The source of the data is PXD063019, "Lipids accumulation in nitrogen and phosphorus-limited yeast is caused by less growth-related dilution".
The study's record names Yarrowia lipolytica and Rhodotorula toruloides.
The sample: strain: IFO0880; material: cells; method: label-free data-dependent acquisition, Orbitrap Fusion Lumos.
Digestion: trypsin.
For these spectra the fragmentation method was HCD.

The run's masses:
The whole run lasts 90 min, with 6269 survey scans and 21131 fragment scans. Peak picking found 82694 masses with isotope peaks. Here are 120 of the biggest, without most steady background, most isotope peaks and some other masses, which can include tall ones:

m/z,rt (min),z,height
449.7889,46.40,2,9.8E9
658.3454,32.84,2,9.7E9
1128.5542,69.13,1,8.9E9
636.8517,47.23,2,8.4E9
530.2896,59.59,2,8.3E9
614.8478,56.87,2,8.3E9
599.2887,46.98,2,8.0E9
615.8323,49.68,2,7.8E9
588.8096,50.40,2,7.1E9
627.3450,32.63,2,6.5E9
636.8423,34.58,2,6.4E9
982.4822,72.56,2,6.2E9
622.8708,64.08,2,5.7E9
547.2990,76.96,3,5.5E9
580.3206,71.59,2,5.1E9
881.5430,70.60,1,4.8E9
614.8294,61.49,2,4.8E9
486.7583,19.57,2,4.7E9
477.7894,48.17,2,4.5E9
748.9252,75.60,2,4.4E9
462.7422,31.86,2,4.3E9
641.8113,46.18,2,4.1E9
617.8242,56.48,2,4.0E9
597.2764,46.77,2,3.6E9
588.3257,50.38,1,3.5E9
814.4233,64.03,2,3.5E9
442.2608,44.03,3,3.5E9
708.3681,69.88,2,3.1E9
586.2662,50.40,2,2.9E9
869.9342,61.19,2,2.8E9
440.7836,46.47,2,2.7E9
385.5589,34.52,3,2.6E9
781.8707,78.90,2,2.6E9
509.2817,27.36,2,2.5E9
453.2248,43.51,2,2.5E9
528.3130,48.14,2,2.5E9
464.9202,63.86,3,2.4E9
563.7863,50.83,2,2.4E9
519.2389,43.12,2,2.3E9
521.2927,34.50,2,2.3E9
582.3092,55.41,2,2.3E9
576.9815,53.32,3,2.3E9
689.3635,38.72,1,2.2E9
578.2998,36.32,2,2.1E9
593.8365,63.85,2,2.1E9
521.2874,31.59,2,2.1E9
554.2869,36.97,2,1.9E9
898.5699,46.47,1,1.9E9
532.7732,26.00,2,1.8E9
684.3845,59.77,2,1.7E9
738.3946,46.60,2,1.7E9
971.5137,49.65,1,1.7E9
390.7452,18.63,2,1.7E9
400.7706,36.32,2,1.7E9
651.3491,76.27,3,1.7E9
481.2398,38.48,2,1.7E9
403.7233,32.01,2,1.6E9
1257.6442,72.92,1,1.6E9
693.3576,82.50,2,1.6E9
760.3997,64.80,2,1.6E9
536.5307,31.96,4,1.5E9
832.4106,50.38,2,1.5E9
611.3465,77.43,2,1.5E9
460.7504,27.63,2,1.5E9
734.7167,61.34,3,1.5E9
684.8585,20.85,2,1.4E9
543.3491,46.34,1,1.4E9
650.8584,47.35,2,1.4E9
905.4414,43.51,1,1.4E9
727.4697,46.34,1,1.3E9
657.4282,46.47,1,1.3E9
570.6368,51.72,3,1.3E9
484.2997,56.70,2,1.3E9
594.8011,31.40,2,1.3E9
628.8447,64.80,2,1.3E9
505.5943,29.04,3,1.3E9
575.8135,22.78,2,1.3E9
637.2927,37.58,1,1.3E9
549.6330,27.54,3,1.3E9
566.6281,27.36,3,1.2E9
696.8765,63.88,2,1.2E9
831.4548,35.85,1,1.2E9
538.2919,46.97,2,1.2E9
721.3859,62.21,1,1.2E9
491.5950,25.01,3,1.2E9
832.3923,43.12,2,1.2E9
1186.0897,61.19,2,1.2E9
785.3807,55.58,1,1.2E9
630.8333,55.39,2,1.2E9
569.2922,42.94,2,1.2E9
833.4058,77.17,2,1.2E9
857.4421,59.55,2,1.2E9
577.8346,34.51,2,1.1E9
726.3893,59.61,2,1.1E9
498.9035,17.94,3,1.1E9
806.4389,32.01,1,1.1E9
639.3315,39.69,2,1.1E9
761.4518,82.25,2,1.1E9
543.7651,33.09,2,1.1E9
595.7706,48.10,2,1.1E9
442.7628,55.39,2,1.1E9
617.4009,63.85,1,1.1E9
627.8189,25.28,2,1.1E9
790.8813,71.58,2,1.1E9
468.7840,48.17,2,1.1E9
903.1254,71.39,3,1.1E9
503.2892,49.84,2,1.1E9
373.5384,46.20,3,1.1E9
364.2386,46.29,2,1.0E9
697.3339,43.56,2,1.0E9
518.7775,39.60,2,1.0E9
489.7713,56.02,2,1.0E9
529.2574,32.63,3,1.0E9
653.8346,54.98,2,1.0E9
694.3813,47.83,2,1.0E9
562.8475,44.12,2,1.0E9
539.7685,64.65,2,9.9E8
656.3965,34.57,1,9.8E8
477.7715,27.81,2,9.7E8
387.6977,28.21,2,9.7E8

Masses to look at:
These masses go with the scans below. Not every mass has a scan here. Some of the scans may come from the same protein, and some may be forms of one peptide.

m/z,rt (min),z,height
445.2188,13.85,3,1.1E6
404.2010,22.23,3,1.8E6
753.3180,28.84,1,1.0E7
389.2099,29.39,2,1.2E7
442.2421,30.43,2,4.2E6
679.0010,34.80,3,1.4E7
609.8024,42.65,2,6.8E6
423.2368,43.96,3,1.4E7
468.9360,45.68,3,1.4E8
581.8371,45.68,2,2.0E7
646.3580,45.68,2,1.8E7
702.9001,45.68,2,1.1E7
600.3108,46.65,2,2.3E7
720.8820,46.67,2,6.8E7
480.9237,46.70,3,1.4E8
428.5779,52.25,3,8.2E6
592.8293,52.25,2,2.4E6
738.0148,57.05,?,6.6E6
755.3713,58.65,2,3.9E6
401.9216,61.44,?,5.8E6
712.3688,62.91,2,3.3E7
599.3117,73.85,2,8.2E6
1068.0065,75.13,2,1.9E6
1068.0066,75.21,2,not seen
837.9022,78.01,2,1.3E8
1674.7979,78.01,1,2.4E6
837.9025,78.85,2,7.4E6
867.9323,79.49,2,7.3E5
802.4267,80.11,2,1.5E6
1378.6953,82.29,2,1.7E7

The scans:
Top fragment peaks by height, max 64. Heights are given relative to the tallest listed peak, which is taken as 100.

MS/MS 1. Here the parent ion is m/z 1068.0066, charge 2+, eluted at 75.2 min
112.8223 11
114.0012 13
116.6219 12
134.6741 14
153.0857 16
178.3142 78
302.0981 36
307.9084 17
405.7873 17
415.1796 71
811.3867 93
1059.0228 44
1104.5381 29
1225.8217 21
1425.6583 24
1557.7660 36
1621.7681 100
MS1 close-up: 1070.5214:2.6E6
Peak identities:
302.0981: b3+
415.1796: b4+
811.3867: y14++
1059.0228: p-H2O++
1104.5381: y9+
1425.6583: y12+
1557.7660: y14-CH4SO+
1621.7681: y14+
Peptide: DGELVPVSSM[Oxidation]PQWAQEAFK
Reliability: 90%
Could also be: -

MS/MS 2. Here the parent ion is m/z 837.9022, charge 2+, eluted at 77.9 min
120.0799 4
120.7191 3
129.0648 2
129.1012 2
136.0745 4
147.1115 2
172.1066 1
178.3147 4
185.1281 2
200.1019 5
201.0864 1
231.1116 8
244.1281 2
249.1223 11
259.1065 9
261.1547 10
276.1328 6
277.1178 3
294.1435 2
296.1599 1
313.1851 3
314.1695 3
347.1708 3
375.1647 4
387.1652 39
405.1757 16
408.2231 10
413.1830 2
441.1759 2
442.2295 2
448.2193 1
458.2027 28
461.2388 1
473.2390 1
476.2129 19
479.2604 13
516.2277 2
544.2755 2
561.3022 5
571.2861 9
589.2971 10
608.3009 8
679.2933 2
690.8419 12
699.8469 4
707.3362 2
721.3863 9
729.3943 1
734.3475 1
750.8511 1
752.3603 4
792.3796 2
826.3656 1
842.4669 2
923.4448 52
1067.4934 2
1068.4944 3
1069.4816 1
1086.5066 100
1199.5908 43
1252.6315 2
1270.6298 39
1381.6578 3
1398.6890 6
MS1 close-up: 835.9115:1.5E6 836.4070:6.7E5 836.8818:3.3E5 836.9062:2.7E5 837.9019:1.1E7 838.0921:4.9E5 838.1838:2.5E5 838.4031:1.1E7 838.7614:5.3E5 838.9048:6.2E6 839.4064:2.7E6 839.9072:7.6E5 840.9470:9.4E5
Peak identities:
120.0799: imm F
129.1012: y1-H2O+
136.0745: imm Y
147.1115: y1+
172.1066: internal QA-CO
185.1281: internal AL
200.1019: internal QA
201.0864: internal EA
244.1281: y2-NH3+
249.1223: a2+
259.1065: b2-H2O+
261.1547: y2+
276.1328: internal FQ
277.1178: b2+
296.1599: internal IEA-H2O
313.1851: internal QAL
314.1695: internal IEA
347.1708: internal FQA
387.1652: b3-H2O+
405.1757: b3+
408.2231: y3+
448.2193: a4+
458.2027: b4-H2O+
461.2388: internal IEAF
476.2129: b4+
479.2604: y4+
561.3022: a5+
571.2861: b5-H2O+
589.2971: b5+
608.3009: y5+
690.8419: y12-H2O++
699.8469: y12++
721.3863: y6+
734.3475: b6-H2O+
752.3603: b6+
923.4448: y8+
1067.4934: b9+
1068.4944: y9-H2O+
1069.4816: y9-NH3+
1086.5066: y9+
1199.5908: y10+
1270.6298: y11+
1381.6578: y12-NH3+
1398.6890: y12+
Peptide: EFQALYSDIEAFNK
Reliability: 99%
Could also be: -

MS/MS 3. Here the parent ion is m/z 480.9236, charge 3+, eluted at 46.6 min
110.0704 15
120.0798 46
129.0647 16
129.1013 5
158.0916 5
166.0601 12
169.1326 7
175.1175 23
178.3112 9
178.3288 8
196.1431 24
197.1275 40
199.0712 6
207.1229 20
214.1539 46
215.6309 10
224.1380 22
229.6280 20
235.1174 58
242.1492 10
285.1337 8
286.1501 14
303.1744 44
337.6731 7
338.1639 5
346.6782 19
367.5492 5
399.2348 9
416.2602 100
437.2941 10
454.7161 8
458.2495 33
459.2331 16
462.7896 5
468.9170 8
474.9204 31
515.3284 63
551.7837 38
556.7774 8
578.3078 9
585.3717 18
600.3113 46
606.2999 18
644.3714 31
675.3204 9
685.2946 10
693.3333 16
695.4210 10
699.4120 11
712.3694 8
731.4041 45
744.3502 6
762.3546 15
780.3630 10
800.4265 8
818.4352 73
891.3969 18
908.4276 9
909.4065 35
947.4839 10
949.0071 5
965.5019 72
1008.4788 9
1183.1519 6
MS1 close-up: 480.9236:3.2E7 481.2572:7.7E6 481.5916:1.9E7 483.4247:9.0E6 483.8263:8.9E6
Peak identities:
110.0704: imm H
120.0798: imm F
158.0916: y1-NH3+
175.1175: y1+
207.1229: internal PH-CO
214.1539: a2+
224.1380: b2-H2O+
229.6280: b4-H2O++
235.1174: internal PH
242.1492: b2+
285.1337: internal HF
286.1501: y2-NH3+
303.1744: y2+
346.6782: b6-H2O++
399.2348: y3-NH3+
416.2602: y3+
454.7161: b8-H2O++
458.2495: b4-H2O+
459.2331: b4-NH3+
474.9204: p-H2O+++
515.3284: y4+
551.7837: y9++
600.3113: y10++
606.2999: b5-NH3+
644.3714: y5+
685.2946: internal PHFSSE
693.3333: b6-NH3+
731.4041: y6+
780.3630: b7-NH3+
800.4265: y7-H2O+
818.4352: y7+
908.4276: b8-H2O+
909.4065: b8-NH3+
947.4839: y8-H2O+
965.5019: y8+
1008.4788: b9-NH3+
Peptide: QIPHFSSEVIQR
Reliability: 99%
Could also be: -

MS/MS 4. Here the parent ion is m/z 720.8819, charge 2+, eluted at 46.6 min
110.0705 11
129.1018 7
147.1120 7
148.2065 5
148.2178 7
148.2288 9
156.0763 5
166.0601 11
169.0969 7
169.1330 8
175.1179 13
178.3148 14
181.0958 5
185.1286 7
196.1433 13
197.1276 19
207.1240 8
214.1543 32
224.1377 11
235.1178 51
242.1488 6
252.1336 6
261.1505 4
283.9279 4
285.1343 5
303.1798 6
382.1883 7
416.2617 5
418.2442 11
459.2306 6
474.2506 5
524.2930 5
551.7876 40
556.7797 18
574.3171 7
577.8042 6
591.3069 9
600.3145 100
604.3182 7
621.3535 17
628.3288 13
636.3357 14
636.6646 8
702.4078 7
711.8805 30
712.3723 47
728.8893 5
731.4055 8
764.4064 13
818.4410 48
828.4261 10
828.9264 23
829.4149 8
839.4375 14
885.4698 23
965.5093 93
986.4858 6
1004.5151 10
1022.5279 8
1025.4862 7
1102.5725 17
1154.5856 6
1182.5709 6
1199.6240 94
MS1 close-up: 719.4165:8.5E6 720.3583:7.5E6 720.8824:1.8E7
The same neutral mass as scan 3, at another charge and at about the same time. The peaks in common include that scan's y1+, y2+, y3+, y6+, y7+, y8+, y9++ and y10++.
Peak identities:
110.0705: imm H
175.1179: y1+
207.1240: internal PH-CO
214.1543: a2+
224.1377: b2-H2O+
235.1178: internal PH
242.1488: b2+
285.1343: internal HF
303.1798: y2+
382.1883: internal PHF
416.2617: y3+
459.2306: b4-NH3+
474.2506: y8-H2O++
551.7876: y9++
591.3069: y10-H2O++
600.3145: y10++
711.8805: p-H2O++
712.3723: p-NH3++
731.4055: y6+
818.4410: y7+
965.5093: y8+
1102.5725: y9+
1199.6240: y10+
Peptide: QIPHFSSEVIQR
Reliability: 99%
Could also be: -

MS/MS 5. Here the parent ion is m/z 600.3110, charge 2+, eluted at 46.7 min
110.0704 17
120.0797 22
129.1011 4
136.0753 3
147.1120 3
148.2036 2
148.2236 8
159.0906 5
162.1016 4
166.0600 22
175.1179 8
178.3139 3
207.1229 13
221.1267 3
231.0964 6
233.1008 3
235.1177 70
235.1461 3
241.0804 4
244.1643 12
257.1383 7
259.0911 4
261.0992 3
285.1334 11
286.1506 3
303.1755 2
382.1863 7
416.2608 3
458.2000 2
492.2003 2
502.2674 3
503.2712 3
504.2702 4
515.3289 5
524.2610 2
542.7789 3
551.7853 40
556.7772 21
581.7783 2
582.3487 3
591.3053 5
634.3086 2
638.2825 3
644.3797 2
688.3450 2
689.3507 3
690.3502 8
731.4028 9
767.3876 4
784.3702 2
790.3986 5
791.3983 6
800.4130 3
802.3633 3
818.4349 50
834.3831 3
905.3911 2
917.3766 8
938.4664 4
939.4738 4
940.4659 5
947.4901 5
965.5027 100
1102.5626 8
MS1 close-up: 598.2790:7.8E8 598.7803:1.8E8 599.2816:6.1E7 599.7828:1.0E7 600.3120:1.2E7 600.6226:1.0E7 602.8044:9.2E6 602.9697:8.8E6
Against scan 3, this peptide measures about 241.14 Da lighter. The peaks in common include that scan's y1+, y2+, y3+, y4+, y6+, y7+, y8+ and y9++.
Peak identities:
110.0704: imm H
120.0797: imm F
175.1179: y1+
207.1229: a2+
235.1177: b2+
257.1383: internal HF-CO
285.1334: internal HF
286.1506: y2-NH3+
303.1755: y2+
382.1863: b3+
416.2608: y3+
515.3289: y4+
542.7789: y9-H2O++
551.7853: y9++
591.3053: p-H2O++
731.4028: y6+
818.4349: y7+
947.4901: y8-H2O+
965.5027: y8+
1102.5626: y9+
Peptide: PHFSSEVIQR
Reliability: 99%
Could also be: -

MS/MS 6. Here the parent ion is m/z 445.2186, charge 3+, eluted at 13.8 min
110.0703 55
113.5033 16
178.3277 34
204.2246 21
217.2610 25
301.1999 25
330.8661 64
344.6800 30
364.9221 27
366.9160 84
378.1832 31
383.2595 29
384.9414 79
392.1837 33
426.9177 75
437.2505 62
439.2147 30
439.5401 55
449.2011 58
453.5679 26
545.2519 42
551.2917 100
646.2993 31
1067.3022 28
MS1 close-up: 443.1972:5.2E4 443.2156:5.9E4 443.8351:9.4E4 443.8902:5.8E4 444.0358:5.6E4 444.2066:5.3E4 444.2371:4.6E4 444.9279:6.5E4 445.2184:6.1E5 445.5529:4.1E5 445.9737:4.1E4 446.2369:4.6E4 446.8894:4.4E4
Peak identities:
110.0703: imm H
344.6800: y5++
392.1837: b6++
437.2505: y3+
439.2147: p-H2O+++
439.5401: p-NH3+++
449.2011: b7++
545.2519: b4+
551.2917: y4+
646.2993: b5+
Peptide: RMEQTHNYVR
Reliability: 90%
Could also be: -

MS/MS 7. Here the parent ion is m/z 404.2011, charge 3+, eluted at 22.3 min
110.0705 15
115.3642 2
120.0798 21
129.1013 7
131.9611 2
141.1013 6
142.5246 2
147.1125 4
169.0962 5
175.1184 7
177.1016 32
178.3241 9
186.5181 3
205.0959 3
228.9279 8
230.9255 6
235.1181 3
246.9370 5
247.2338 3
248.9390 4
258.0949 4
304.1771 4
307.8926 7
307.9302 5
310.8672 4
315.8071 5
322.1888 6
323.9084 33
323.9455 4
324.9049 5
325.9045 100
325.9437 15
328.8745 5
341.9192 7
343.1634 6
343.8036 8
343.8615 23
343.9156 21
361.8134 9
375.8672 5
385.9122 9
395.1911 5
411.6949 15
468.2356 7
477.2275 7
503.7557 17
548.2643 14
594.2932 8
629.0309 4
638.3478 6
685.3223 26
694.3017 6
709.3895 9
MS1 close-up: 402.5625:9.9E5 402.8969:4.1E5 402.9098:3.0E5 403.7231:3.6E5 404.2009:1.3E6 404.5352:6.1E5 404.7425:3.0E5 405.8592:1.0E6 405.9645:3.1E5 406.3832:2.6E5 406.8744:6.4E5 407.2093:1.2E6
Peak identities:
110.0705: imm H
120.0798: imm F
175.1184: y1+
177.1016: a2+
205.0959: b2+
322.1888: internal AIH
343.1634: y6++
411.6949: y7++
468.2356: y8++
477.2275: y4+
503.7557: y9++
548.2643: y5+
685.3223: y6+
Peptide: GFAIHHAGMNR
Reliability: 99%
Could also be: -

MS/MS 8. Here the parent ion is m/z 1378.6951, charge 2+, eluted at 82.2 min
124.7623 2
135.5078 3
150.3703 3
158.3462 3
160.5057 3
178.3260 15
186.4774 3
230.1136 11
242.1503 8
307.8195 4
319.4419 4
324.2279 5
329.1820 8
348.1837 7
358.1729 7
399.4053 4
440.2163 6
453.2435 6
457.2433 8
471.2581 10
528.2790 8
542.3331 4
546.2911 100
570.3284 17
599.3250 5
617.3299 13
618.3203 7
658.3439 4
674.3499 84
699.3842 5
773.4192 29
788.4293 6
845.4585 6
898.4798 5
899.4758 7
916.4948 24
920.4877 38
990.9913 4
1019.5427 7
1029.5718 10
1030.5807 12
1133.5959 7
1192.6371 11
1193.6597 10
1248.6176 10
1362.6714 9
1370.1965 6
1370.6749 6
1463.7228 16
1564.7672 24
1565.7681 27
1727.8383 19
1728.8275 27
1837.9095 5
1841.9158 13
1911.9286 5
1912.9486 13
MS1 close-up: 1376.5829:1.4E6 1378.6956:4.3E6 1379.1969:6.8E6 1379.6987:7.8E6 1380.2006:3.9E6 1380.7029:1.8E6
Peak identities:
230.1136: internal QT
242.1503: b2+
329.1820: internal TQV
348.1837: y4+
358.1729: internal QTQ
453.2435: b4-H2O+
457.2433: internal QTQV
471.2581: b4+
528.2790: y6-H2O+
542.3331: a5+
546.2911: y6+
570.3284: b5+
599.3250: y7-H2O+
617.3299: y7+
674.3499: y8+
699.3842: b6-H2O+
773.4192: y9+
845.4585: b7+
898.4798: b8-H2O+
899.4758: b8-NH3+
916.4948: b8+
920.4877: y10+
1019.5427: y11+
1029.5718: b9+
1030.5807: b9+ isotope
1133.5959: y12+
1192.6371: b10+
1248.6176: y13+
1362.6714: y14+
1370.1965: p-NH3++
1463.7228: y15+
1564.7672: y16+
1565.7681: y16+ isotope
1727.8383: y17+
1728.8275: y17+ isotope
1911.9286: y19+
Peptide: IQTQVFQALYTTNDNVFVGAPTGSGK
Reliability: 99%
Could also be: -

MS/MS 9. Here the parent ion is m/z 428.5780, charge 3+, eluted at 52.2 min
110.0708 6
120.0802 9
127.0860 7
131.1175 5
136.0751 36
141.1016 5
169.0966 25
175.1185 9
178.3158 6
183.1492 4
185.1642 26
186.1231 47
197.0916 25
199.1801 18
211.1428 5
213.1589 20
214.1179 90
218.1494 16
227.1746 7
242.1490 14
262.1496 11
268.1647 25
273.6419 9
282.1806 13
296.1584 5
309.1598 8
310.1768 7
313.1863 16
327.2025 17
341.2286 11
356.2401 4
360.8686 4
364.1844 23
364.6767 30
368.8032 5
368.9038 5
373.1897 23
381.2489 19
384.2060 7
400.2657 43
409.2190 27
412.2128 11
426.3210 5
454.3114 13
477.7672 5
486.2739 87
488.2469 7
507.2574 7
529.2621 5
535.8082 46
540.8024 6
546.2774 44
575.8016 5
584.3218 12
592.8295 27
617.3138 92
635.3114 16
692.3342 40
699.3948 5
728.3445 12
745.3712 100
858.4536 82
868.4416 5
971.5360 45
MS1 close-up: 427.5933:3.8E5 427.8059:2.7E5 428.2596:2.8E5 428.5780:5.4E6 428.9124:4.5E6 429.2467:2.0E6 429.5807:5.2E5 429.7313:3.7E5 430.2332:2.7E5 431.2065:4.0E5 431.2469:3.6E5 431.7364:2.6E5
Peak identities:
110.0708: imm H
120.0802: imm F
175.1185: y1+
185.1642: internal VL-CO
186.1231: a2+
197.0916: b2-NH3+
199.1801: internal LL-CO
213.1589: internal VL
214.1179: b2+
227.1746: internal LL
242.1490: internal LQ
262.1496: y2+
273.6419: y4++
296.1584: b3-NH3+
309.1598: y5++
313.1863: b3+
327.2025: internal NVL
364.1844: y6-H2O++
364.6767: y6-NH3++
373.1897: y6++
409.2190: y3+
486.2739: y8++
535.8082: y9++
546.2774: y4+
592.8295: y10++
617.3138: y5+
728.3445: y6-NH3+
745.3712: y6+
858.4536: y7+
971.5360: y8+
Peptide: VNVLLQAHFSR
Reliability: 99%
Could also be: -

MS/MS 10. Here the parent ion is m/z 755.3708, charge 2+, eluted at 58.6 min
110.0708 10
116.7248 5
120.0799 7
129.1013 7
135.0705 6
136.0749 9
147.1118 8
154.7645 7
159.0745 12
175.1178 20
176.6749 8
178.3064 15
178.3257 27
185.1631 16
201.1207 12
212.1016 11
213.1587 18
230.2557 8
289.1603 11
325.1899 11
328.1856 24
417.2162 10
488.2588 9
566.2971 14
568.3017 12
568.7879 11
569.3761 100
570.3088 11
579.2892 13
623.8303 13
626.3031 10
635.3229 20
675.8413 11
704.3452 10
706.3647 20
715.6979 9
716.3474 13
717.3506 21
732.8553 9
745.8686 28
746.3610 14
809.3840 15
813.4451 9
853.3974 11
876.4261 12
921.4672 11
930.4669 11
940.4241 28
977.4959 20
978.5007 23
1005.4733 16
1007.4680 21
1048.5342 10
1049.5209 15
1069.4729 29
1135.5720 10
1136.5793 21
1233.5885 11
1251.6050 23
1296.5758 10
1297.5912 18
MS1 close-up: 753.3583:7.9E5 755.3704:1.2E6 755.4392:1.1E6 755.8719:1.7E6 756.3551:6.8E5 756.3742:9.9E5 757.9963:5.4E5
Peak identities:
120.0799: imm F
175.1178: y1+
185.1631: a2+
213.1587: b2+
289.1603: y3+
328.1856: b3+
417.2162: y4+
488.2588: y5+
570.3088: b5+
635.3229: y6+
706.3647: y7+
746.3610: p-H2O++
853.3974: y8+
876.4261: y9-CH4SO+
940.4241: y9+
1005.4733: y10-CH4SO+
1069.4729: y10+
1297.5912: y12+
Peptide: VLDLESM[Oxidation]AFAQGGR
Reliability: 99%
Could also be: -

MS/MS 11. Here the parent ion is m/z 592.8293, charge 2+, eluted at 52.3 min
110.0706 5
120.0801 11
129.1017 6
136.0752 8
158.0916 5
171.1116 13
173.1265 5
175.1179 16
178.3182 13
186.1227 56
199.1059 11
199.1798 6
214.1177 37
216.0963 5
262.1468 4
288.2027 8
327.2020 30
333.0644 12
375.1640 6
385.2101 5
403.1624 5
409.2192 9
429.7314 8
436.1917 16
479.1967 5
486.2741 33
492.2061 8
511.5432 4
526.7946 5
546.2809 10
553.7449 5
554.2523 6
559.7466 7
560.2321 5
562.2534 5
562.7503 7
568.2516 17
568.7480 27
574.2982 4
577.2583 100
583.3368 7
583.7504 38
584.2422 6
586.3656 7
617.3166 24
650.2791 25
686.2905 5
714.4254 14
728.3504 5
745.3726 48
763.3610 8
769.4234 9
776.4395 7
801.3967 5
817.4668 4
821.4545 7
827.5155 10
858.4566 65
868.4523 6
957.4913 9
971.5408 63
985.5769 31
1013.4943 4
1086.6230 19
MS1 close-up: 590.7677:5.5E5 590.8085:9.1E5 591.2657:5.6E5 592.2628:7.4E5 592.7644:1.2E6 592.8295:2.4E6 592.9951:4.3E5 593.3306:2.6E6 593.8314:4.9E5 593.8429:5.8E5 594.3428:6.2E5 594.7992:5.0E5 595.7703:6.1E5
Against scan 9, the neutral mass is about 99.07 Da lighter. The two peak together, so the shorter may have broken off the longer in the ion source. Shared peaks include scan 9's y1+, y3+, y4+, y5+, y6+, y7+, y8+ and y8++. Moved by the same mass: scan 9's b3+ to 214.1177 (b2+ here).
Peak identities:
110.0706: imm H
120.0801: imm F
158.0916: y1-NH3+
175.1179: y1+
186.1227: a2+
214.1177: b2+
327.2020: b3+
409.2192: y3+
429.7314: y7++
486.2741: y8++
546.2809: y4+
617.3166: y5+
728.3504: y6-NH3+
745.3726: y6+
776.4395: b7+
858.4566: y7+
971.5408: y8+
Peptide: NVLLQAHFSR
Reliability: 99%
Could also be: -

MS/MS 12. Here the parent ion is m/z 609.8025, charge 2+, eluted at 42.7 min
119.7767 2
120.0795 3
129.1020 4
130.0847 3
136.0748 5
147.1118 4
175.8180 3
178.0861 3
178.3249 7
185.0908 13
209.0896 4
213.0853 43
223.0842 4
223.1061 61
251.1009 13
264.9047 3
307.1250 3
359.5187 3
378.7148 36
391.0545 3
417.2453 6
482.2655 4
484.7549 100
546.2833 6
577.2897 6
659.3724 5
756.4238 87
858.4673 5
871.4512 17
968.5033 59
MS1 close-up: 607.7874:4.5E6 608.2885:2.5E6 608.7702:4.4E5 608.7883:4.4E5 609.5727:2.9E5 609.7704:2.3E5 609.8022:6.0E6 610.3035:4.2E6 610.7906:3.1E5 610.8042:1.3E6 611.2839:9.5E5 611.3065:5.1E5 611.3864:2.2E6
Peak identities:
129.1020: y1-H2O+
130.0847: y1-NH3+
136.0748: imm Y
147.1118: y1+
185.0908: internal PD-CO
213.0853: internal PD
223.1061: a2+
251.1009: b2+
378.7148: y7++
417.2453: y4+
484.7549: y9++
546.2833: y5+
659.3724: y6+
756.4238: y7+
871.4512: y8+
968.5033: y9+
Peptide: SYPDPIEAAQK
Reliability: 99%
Could also be: -

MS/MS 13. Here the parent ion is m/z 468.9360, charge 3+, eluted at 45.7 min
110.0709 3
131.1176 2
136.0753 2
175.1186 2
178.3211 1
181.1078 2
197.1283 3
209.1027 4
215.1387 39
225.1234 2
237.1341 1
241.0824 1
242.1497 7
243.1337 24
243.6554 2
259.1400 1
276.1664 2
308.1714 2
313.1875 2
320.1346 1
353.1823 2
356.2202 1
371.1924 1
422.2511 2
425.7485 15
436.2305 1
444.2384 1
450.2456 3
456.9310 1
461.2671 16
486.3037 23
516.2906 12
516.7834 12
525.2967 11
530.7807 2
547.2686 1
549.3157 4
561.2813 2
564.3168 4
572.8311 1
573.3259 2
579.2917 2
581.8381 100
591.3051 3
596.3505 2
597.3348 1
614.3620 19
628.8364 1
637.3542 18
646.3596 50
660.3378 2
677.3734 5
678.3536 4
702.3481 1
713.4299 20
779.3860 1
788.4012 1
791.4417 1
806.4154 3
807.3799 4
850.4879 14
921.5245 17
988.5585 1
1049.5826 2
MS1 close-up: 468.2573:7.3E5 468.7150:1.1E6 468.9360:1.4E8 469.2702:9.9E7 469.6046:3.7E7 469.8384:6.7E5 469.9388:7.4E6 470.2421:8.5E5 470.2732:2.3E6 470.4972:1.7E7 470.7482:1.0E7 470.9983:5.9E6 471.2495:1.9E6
Peak identities:
110.0709: imm H
175.1186: y1+
181.1078: internal AH-CO
209.1027: internal AH
215.1387: a2+
225.1234: b2-H2O+
237.1341: internal HV
242.1497: internal LQ
243.1337: b2+
243.6554: y4++
259.1400: y2-NH3+
276.1664: y2+
308.1714: internal AHV
313.1875: internal LQA
353.1823: internal ELQ-H2O
356.2202: b3+
371.1924: internal ELQ
425.7485: y7++
436.2305: internal QAHV
450.2456: internal LQAH
461.2671: y8++
486.3037: y4+
516.2906: y9-H2O++
516.7834: y9-NH3++
525.2967: y9++
572.8311: y10-H2O++
573.3259: y10-NH3++
581.8381: y10++
596.3505: y5-H2O+
597.3348: y5-NH3+
614.3620: y5+
637.3542: y11-H2O++
646.3596: y11++
713.4299: y6+
791.4417: b7+
850.4879: y7+
921.5245: y8+
1049.5826: y9+
Peptide: LELQAHVQPITR
Reliability: 99%
Could also be: -

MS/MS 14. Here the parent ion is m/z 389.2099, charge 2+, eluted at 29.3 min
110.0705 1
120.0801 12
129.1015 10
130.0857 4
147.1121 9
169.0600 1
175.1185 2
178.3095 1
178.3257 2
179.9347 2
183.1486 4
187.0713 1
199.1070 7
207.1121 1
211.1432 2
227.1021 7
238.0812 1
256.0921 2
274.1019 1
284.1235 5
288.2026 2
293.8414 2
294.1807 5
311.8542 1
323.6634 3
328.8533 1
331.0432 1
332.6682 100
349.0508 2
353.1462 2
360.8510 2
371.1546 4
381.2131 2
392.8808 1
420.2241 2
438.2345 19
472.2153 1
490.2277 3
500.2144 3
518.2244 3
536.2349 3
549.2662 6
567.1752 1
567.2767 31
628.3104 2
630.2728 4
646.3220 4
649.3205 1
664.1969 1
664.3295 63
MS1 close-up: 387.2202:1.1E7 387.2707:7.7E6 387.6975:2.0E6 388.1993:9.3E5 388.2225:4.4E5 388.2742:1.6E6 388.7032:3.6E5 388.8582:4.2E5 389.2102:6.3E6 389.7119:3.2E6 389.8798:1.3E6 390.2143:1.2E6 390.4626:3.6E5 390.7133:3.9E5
Peak identities:
120.0801: imm F
129.1015: y1-H2O+
130.0857: y1-NH3+
147.1121: y1+
169.0600: internal EG-H2O
183.1486: a2+
187.0713: internal EG
199.1070: internal PE-CO
211.1432: b2+
227.1021: internal PE
256.0921: internal EGS-H2O
274.1019: internal EGS
284.1235: internal PEG
294.1807: y2+
323.6634: y6-H2O++
332.6682: y6++
371.1546: internal PEGS
381.2131: y3+
420.2241: y4-H2O+
438.2345: y4+
518.2244: internal PEGSF
549.2662: y5-H2O+
567.2767: y5+
646.3220: y6-H2O+
664.3295: y6+
Peptide: LPEGSFK
Reliability: 98%
Could also be: -

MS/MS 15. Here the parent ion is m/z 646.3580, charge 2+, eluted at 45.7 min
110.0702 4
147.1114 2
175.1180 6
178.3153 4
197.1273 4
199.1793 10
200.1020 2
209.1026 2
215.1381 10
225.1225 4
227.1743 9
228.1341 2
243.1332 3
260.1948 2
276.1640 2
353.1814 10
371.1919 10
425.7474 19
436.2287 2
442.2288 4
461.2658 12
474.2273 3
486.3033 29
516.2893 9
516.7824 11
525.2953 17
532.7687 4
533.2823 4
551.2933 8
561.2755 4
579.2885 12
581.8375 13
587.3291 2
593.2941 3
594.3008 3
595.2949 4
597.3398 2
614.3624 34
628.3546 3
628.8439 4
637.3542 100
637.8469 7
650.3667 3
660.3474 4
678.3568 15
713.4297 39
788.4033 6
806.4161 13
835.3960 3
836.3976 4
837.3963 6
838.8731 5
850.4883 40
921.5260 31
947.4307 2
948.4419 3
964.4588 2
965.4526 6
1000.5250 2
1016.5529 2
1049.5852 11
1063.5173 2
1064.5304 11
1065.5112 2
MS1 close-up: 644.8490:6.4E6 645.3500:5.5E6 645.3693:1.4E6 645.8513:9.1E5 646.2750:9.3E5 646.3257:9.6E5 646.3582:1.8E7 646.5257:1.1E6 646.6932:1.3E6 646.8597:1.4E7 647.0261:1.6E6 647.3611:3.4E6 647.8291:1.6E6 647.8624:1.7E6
Relative to scan 13, this peptide measures about 113.08 Da lighter. The two peak together, so the shorter may have broken off the longer in the ion source. The peaks in common include that scan's y6+, y7+, y7++, y8+, y8++, y9+, y9++ and y10++. Shifted by that mass: scan 13's b3+ to 243.1332 (b2+ here), b7+ to 678.3568 (b6+ here).
Peak identities:
110.0702: imm H
175.1180: y1+
200.1020: internal QA
209.1026: internal AH
215.1381: a2+
225.1225: b2-H2O+
228.1341: internal VQ
243.1332: b2+
276.1640: y2+
353.1814: b3-H2O+
371.1919: b3+
425.7474: y7++
436.2287: internal QAHV
442.2288: b4+
461.2658: y8++
486.3033: y4+
516.2893: y9-H2O++
516.7824: y9-NH3++
525.2953: y9++
551.2933: a5+
561.2755: b5-H2O+
579.2885: b5+
581.8375: y10++
597.3398: y5-NH3+
614.3624: y5+
637.3542: p-H2O++
637.8469: p-NH3++
660.3474: b6-H2O+
678.3568: b6+
713.4297: y6+
788.4033: b7-H2O+
806.4161: b7+
850.4883: y7+
921.5260: y8+
1016.5529: b9+
1049.5852: y9+
Peptide: ELQAHVQPITR
Reliability: 99%
Could also be: -

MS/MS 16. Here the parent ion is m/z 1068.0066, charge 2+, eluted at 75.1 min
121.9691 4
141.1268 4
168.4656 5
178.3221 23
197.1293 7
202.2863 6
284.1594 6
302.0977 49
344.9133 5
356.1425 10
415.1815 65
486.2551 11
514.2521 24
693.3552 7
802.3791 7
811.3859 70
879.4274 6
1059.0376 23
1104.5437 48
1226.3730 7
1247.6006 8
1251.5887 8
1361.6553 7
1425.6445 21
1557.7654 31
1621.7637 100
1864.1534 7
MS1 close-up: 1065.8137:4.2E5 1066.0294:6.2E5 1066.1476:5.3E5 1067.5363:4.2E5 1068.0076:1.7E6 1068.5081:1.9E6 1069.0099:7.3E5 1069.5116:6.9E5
The same precursor as scan 1 and at about the same time. The peaks in common include scan 1's b3+, b4+, y9+, y12+, y14+ and y14++.
Peak identities:
197.1293: internal VP
284.1594: internal PVS
302.0977: b3+
415.1815: b4+
486.2551: a5+
514.2521: b5+
693.3552: y6+
802.3791: y14-H2O++
811.3859: y14++
879.4274: y7+
1104.5437: y9+
1251.5887: y10+
1425.6445: y12+
1557.7654: y14-CH4SO+
1621.7637: y14+
Peptide: DGELVPVSSM[Oxidation]PQWAQEAFK
Reliability: 90%
Could also be: -

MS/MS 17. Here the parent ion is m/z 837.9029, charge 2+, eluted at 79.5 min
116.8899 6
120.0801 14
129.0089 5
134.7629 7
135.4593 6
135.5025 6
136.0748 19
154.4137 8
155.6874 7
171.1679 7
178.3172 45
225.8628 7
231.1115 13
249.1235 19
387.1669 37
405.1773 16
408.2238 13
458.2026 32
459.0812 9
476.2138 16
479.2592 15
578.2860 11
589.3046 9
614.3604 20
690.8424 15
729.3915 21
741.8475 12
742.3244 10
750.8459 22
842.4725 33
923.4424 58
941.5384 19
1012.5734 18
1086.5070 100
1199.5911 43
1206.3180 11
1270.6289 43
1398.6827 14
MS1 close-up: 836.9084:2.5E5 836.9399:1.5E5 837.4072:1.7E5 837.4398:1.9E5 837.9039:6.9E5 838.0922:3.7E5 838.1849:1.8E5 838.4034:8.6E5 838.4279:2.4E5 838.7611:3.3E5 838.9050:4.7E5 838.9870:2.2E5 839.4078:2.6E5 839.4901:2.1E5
The same precursor as scan 2, but 2 min later. Recurring here: scan 2's b5+, y3+, y4+, y8+, y9+, y10+, y11+ and y12+.
Peak identities:
120.0801: imm F
136.0748: imm Y
249.1235: a2+
387.1669: b3-H2O+
405.1773: b3+
408.2238: y3+
458.2026: b4-H2O+
476.2138: b4+
479.2592: y4+
589.3046: b5+
690.8424: y12-H2O++
923.4424: y8+
1086.5070: y9+
1199.5911: y10+
1270.6289: y11+
1398.6827: y12+
Peptide: EFQALYSDIEAFNK
Reliability: 99%
Could also be: -

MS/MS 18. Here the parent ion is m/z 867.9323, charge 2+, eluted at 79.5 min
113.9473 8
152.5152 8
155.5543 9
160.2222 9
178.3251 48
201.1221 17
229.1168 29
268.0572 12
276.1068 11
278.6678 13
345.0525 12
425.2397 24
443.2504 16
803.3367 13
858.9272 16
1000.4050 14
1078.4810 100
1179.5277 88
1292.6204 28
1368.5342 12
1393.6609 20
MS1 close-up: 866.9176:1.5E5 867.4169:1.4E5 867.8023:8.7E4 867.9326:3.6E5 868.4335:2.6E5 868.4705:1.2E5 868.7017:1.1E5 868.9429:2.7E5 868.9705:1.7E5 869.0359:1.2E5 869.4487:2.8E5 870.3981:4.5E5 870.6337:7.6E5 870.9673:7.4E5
Peak identities:
201.1221: a2+
229.1168: b2+
425.2397: b4-H2O+
443.2504: b4+
803.3367: internal PDFQWE
858.9272: p-H2O++
1078.4810: y8+
1179.5277: y9+
1292.6204: y10+
1393.6609: y11+
Peptide: VELTITPDFQWEEK
Reliability: 90%
Could also be: -

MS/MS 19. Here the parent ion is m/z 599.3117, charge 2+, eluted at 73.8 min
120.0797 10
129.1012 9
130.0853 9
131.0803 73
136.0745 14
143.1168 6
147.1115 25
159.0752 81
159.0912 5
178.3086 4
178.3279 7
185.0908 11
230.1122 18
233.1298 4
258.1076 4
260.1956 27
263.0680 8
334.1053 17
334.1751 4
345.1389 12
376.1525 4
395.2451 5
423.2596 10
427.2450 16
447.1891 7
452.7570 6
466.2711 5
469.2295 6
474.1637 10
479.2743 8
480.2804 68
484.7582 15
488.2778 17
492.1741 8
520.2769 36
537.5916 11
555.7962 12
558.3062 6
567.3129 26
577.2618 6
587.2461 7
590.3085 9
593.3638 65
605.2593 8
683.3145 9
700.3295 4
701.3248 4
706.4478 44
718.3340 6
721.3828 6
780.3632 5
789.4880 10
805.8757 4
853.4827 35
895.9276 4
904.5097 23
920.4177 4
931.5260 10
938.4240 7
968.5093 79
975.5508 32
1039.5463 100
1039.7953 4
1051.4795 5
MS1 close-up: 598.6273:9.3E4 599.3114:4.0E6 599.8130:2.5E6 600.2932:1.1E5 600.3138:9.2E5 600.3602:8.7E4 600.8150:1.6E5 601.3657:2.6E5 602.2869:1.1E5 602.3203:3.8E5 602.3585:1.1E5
Peak identities:
129.1012: y1-H2O+
130.0853: y1-NH3+
131.0803: a2+
136.0745: imm Y
147.1115: y1+
159.0752: b2+
230.1122: b3+
258.1076: internal AAD
260.1956: y2+
263.0680: internal DM[Oxidation]
334.1053: internal ADM[Oxidation]
334.1751: internal LGY
345.1389: b4+
376.1525: internal DM[Oxidation]I
395.2451: y7-CH4SO++
423.2596: y3+
427.2450: y7++
447.1891: internal ADM[Oxidation]I
452.7570: y8-CH4SO++
474.1637: b5-H2O+
480.2804: y4+
484.7582: y8++
488.2778: y9-CH4SO++
492.1741: b5+
520.2769: y9++
555.7962: y10++
567.3129: p-CH4SO++
577.2618: a6+
587.2461: b6-H2O+
590.3085: p-H2O++
593.3638: y5+
605.2593: b6+
700.3295: b7-H2O+
706.4478: y6+
789.4880: y7-CH4SO+
853.4827: y7+
904.5097: y8-CH4SO+
920.4177: b9-H2O+
938.4240: b9+
968.5093: y8+
975.5508: y9-CH4SO+
1039.5463: y9+
Peptide: SAADM[Oxidation]ILGYLK
Reliability: 99%
Could also be: -

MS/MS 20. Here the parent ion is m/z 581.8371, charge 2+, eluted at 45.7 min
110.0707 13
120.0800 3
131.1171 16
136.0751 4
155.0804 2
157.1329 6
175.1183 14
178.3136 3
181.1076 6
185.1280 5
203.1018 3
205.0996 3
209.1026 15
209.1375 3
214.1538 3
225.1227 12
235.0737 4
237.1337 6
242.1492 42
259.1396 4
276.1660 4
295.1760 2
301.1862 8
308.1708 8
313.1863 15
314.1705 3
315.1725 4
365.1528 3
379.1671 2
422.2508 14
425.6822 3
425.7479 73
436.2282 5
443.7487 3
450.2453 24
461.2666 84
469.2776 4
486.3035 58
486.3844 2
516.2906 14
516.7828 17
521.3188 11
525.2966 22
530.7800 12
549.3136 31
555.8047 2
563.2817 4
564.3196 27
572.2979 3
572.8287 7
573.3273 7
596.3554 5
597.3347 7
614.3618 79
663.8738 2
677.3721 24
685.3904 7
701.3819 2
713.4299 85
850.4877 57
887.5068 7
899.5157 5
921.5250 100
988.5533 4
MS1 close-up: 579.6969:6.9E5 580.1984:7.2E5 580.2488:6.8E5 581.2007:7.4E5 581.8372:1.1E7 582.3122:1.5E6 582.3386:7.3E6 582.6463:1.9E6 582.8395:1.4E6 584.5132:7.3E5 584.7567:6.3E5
Relative to scan 15, this peptide measures about 129.04 Da lighter. The two peak together, so the shorter may have broken off the longer in the ion source. Recurring here: scan 15's y4+, y5+, y6+, y7+, y7++, y8+, y8++ and y9++. Shifted by that mass: scan 15's b3+ to 242.1492 (b2+ here), b4+ to 313.1863 (b3+ here), b5+ to 450.2453 (b4+ here), b6+ to 549.3136 (b5+ here), b7+ to 677.3721 (b6+ here).
Peak identities:
110.0707: imm H
175.1183: y1+
181.1076: internal AH-CO
209.1026: internal AH
209.1375: internal HV-CO
214.1538: a2+
225.1227: b2-NH3+
237.1337: internal HV
242.1492: b2+
259.1396: y2-NH3+
276.1660: y2+
295.1760: b3-H2O+
308.1708: internal AHV
313.1863: b3+
422.2508: a4+
425.7479: y7++
436.2282: internal QAHV
450.2453: b4+
461.2666: y8++
469.2776: y4-NH3+
486.3035: y4+
516.2906: y9-H2O++
516.7828: y9-NH3++
521.3188: a5+
525.2966: y9++
549.3136: b5+
572.8287: p-H2O++
573.3273: p-NH3++
596.3554: y5-H2O+
597.3347: y5-NH3+
614.3618: y5+
677.3721: b6+
713.4299: y6+
850.4877: y7+
887.5068: b8+
921.5250: y8+
988.5533: b9+
Peptide: LQAHVQPITR
Reliability: 99%
Could also be: -

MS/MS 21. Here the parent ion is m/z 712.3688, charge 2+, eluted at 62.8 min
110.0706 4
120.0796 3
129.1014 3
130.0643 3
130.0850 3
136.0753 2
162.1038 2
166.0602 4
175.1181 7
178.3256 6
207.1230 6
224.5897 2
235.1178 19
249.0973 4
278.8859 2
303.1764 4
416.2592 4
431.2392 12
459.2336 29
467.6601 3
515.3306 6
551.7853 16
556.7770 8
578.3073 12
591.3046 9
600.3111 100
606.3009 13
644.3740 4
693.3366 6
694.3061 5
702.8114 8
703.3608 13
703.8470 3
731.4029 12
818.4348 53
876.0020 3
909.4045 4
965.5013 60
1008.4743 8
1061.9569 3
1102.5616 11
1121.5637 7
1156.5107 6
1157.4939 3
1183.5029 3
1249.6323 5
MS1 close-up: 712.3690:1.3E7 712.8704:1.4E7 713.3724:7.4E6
Relative to scan 3, this peptide measures about 17.03 Da lighter. Recurring here: scan 3's y3+, y4+, y5+, y6+, y7+, y8+, y9++ and y10++.
Peak identities:
110.0706: imm H
120.0796: imm F
175.1181: y1+
207.1230: internal PH-CO
235.1178: internal PH
303.1764: y2+
416.2592: y3+
431.2392: a4+
459.2336: b4+
515.3306: y4+
551.7853: y9++
578.3073: a5+
591.3046: y10-H2O++
600.3111: y10++
606.3009: b5+
644.3740: y5+
693.3366: b6+
703.3608: p-H2O++
703.8470: p-NH3++
731.4029: y6+
818.4348: y7+
909.4045: b8+
965.5013: y8+
1008.4743: b9+
1102.5616: y9+
1121.5637: b10+
1249.6323: b11+
Peptide: [Gln->pyro-Glu]-QIPHFSSEVIQR
Reliability: 99%
Could also be: -

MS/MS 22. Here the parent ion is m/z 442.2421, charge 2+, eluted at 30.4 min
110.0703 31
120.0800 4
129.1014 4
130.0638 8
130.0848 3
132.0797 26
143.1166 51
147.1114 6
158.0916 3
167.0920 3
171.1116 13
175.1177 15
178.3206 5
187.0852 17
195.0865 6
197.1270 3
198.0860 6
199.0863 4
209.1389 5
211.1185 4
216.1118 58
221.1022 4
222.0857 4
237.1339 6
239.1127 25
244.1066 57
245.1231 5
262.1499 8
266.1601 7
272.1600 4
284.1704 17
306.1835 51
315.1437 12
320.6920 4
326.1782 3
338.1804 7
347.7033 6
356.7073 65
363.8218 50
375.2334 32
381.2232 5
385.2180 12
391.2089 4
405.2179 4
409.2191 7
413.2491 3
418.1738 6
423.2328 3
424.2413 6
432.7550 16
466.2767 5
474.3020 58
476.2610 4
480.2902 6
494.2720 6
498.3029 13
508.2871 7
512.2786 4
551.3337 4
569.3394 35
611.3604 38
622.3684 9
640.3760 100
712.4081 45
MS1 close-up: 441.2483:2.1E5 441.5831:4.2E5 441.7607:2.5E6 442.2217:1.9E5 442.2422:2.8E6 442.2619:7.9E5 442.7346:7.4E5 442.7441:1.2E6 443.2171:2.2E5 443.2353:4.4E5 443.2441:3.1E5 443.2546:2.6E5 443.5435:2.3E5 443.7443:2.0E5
Peak identities:
110.0703: imm H
129.1014: y1-H2O+
130.0848: y1-NH3+
147.1114: y1+
216.1118: a2+
244.1066: b2+
266.1601: y2-H2O+
284.1704: y2+
315.1437: b3+
320.6920: y6++
385.2180: y3+
405.2179: y7-NH3++
423.2328: internal ALTH
480.2902: y4-H2O+
498.3029: y4+
551.3337: y5-H2O+
569.3394: y5+
622.3684: y6-H2O+
640.3760: y6+
Peptide: GWAALTHK
Reliability: 99%
Could also be: -

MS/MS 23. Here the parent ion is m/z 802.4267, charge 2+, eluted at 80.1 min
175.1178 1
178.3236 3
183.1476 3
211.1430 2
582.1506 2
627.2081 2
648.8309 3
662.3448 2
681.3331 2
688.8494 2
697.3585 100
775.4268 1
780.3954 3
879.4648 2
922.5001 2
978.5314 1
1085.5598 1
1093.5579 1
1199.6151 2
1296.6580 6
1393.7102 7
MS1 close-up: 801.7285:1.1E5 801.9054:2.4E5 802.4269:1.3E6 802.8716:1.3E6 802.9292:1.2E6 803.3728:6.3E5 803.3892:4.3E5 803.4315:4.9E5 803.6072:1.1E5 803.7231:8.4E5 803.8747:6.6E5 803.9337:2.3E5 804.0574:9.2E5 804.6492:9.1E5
Peak identities:
175.1178: y1+
183.1476: a2+
211.1430: b2+
648.8309: y11++
662.3448: y6+
688.8494: y12-NH3++
697.3585: y12++
775.4268: y7+
922.5001: y8+
1085.5598: y9+
1199.6151: y10+
1296.6580: y11+
1393.7102: y12+
Peptide: PLPPNYFISVVSDR
Reliability: 99%
Could also be: -

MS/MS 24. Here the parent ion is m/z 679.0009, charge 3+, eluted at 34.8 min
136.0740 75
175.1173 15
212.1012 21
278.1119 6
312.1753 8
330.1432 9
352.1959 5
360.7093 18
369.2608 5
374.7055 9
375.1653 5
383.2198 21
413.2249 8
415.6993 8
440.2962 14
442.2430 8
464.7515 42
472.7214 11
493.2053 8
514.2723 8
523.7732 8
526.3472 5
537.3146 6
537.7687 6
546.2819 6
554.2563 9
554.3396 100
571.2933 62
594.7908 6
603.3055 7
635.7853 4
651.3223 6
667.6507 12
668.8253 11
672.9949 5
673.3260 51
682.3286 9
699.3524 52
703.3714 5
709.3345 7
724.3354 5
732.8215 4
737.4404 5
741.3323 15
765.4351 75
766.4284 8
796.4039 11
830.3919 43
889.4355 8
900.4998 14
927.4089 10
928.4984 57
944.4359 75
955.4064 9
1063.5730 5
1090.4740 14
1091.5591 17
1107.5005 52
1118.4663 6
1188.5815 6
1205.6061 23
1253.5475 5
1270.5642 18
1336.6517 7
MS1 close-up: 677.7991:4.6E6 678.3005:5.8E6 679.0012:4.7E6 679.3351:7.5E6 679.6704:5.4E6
Peak identities:
136.0740: imm Y
175.1173: y1+
212.1012: internal NP
278.1119: internal NY
312.1753: y2+
369.2608: b3+
374.7055: b7-NH3++
375.1653: internal PNY
383.2198: b7++
413.2249: y3+
415.6993: y7++
440.2962: b4+
464.7515: b8++
472.7214: y8++
514.2723: y4+
526.3472: a5+
537.3146: b5-NH3+
537.7687: b9-NH3++
546.2819: b9++
554.2563: y9++
554.3396: b5+
571.2933: y5+
594.7908: b10-NH3++
603.3055: b10++
635.7853: y10++
668.8253: b11++
672.9949: p-H2O+++
673.3260: p-NH3+++
682.3286: y6-NH3+
699.3524: y6+
724.3354: b12-NH3++
732.8215: y12-NH3++
737.4404: a7+
741.3323: y12++
765.4351: b7+
830.3919: y7+
900.4998: a8+
927.4089: y8-NH3+
928.4984: b8+
944.4359: y8+
1063.5730: a9+
1090.4740: y9-NH3+
1091.5591: b9+
1107.5005: y9+
1188.5815: b10-NH3+
1205.6061: b10+
1270.5642: y10+
1336.6517: b11+
Peptide: RLVANPNYYNMQGTTHR
Reliability: 99%
Could also be: -

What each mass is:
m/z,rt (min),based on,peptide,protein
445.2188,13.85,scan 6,RMEQTHNYVR,RNA helicase (A0A2S9ZW09)
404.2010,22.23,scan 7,GFAIHHAGMNR,RNA helicase (A0A2S9ZW09)
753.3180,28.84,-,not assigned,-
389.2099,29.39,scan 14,LPEGSFK,RNA helicase (A0A2S9ZW09)
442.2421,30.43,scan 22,GWAALTHK,RNA helicase (A0A2S9ZW09)
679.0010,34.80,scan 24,RLVANPNYYNMQGTTHR,RNA helicase (A0A2S9ZW09)
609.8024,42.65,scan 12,SYPDPIEAAQK,RNA helicase (A0A2S9ZW09)
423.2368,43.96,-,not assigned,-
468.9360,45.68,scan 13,LELQAHVQPITR,RNA helicase (A0A2S9ZW09)
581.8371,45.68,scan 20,LQAHVQPITR,RNA helicase (A0A2S9ZW09)
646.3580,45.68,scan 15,ELQAHVQPITR,RNA helicase (A0A2S9ZW09)
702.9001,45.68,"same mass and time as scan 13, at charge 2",LELQAHVQPITR,RNA helicase (A0A2S9ZW09)
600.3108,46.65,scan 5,PHFSSEVIQR,RNA helicase (A0A2S9ZW09)
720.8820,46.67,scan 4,QIPHFSSEVIQR,RNA helicase (A0A2S9ZW09)
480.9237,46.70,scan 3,QIPHFSSEVIQR,RNA helicase (A0A2S9ZW09)
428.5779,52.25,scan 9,VNVLLQAHFSR,RNA helicase (A0A2S9ZW09)
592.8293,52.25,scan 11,NVLLQAHFSR,RNA helicase (A0A2S9ZW09)
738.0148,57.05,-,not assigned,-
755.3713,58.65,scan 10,VLDLESM[Oxidation]AFAQGGR,RNA helicase (A0A2S9ZW09)
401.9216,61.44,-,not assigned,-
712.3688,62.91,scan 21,[Gln->pyro-Glu]-QIPHFSSEVIQR,RNA helicase (A0A2S9ZW09)
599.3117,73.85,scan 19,SAADM[Oxidation]ILGYLK,RNA helicase (A0A2S9ZW09)
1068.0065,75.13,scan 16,DGELVPVSSM[Oxidation]PQWAQEAFK,RNA helicase (A0A2S9ZW09)
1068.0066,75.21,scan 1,DGELVPVSSM[Oxidation]PQWAQEAFK,RNA helicase (A0A2S9ZW09)
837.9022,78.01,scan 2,EFQALYSDIEAFNK,RNA helicase (A0A2S9ZW09)
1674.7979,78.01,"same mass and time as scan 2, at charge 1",EFQALYSDIEAFNK,RNA helicase (A0A2S9ZW09)
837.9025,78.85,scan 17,EFQALYSDIEAFNK,RNA helicase (A0A2S9ZW09)
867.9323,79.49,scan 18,VELTITPDFQWEEK,RNA helicase (A0A2S9ZW09)
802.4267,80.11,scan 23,PLPPNYFISVVSDR,RNA helicase (A0A2S9ZW09)
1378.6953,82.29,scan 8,IQTQVFQALYTTNDNVFVGAPTGSGK,RNA helicase (A0A2S9ZW09)

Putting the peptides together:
- Scans 1, 2, 3, 4, 5, 6, 7, 8, 9, 10, 11, 12, 13, 14, 15, 16, 17, 18, 19, 20, 21, 22, 23 and 24: 20 peptides of RNA helicase (AAT19DRAFT_11595, A0A2S9ZW09). These scans cover residues 144-154, 321-331, 451-464, 473-479, 500-518, 681-690, 824-834, 1146-1153, 1227-1238, 1243-1256, 1304-1317, 1359-1398, 1811-1827, 1939-1949 and 2009-2020 of its 2195 residues.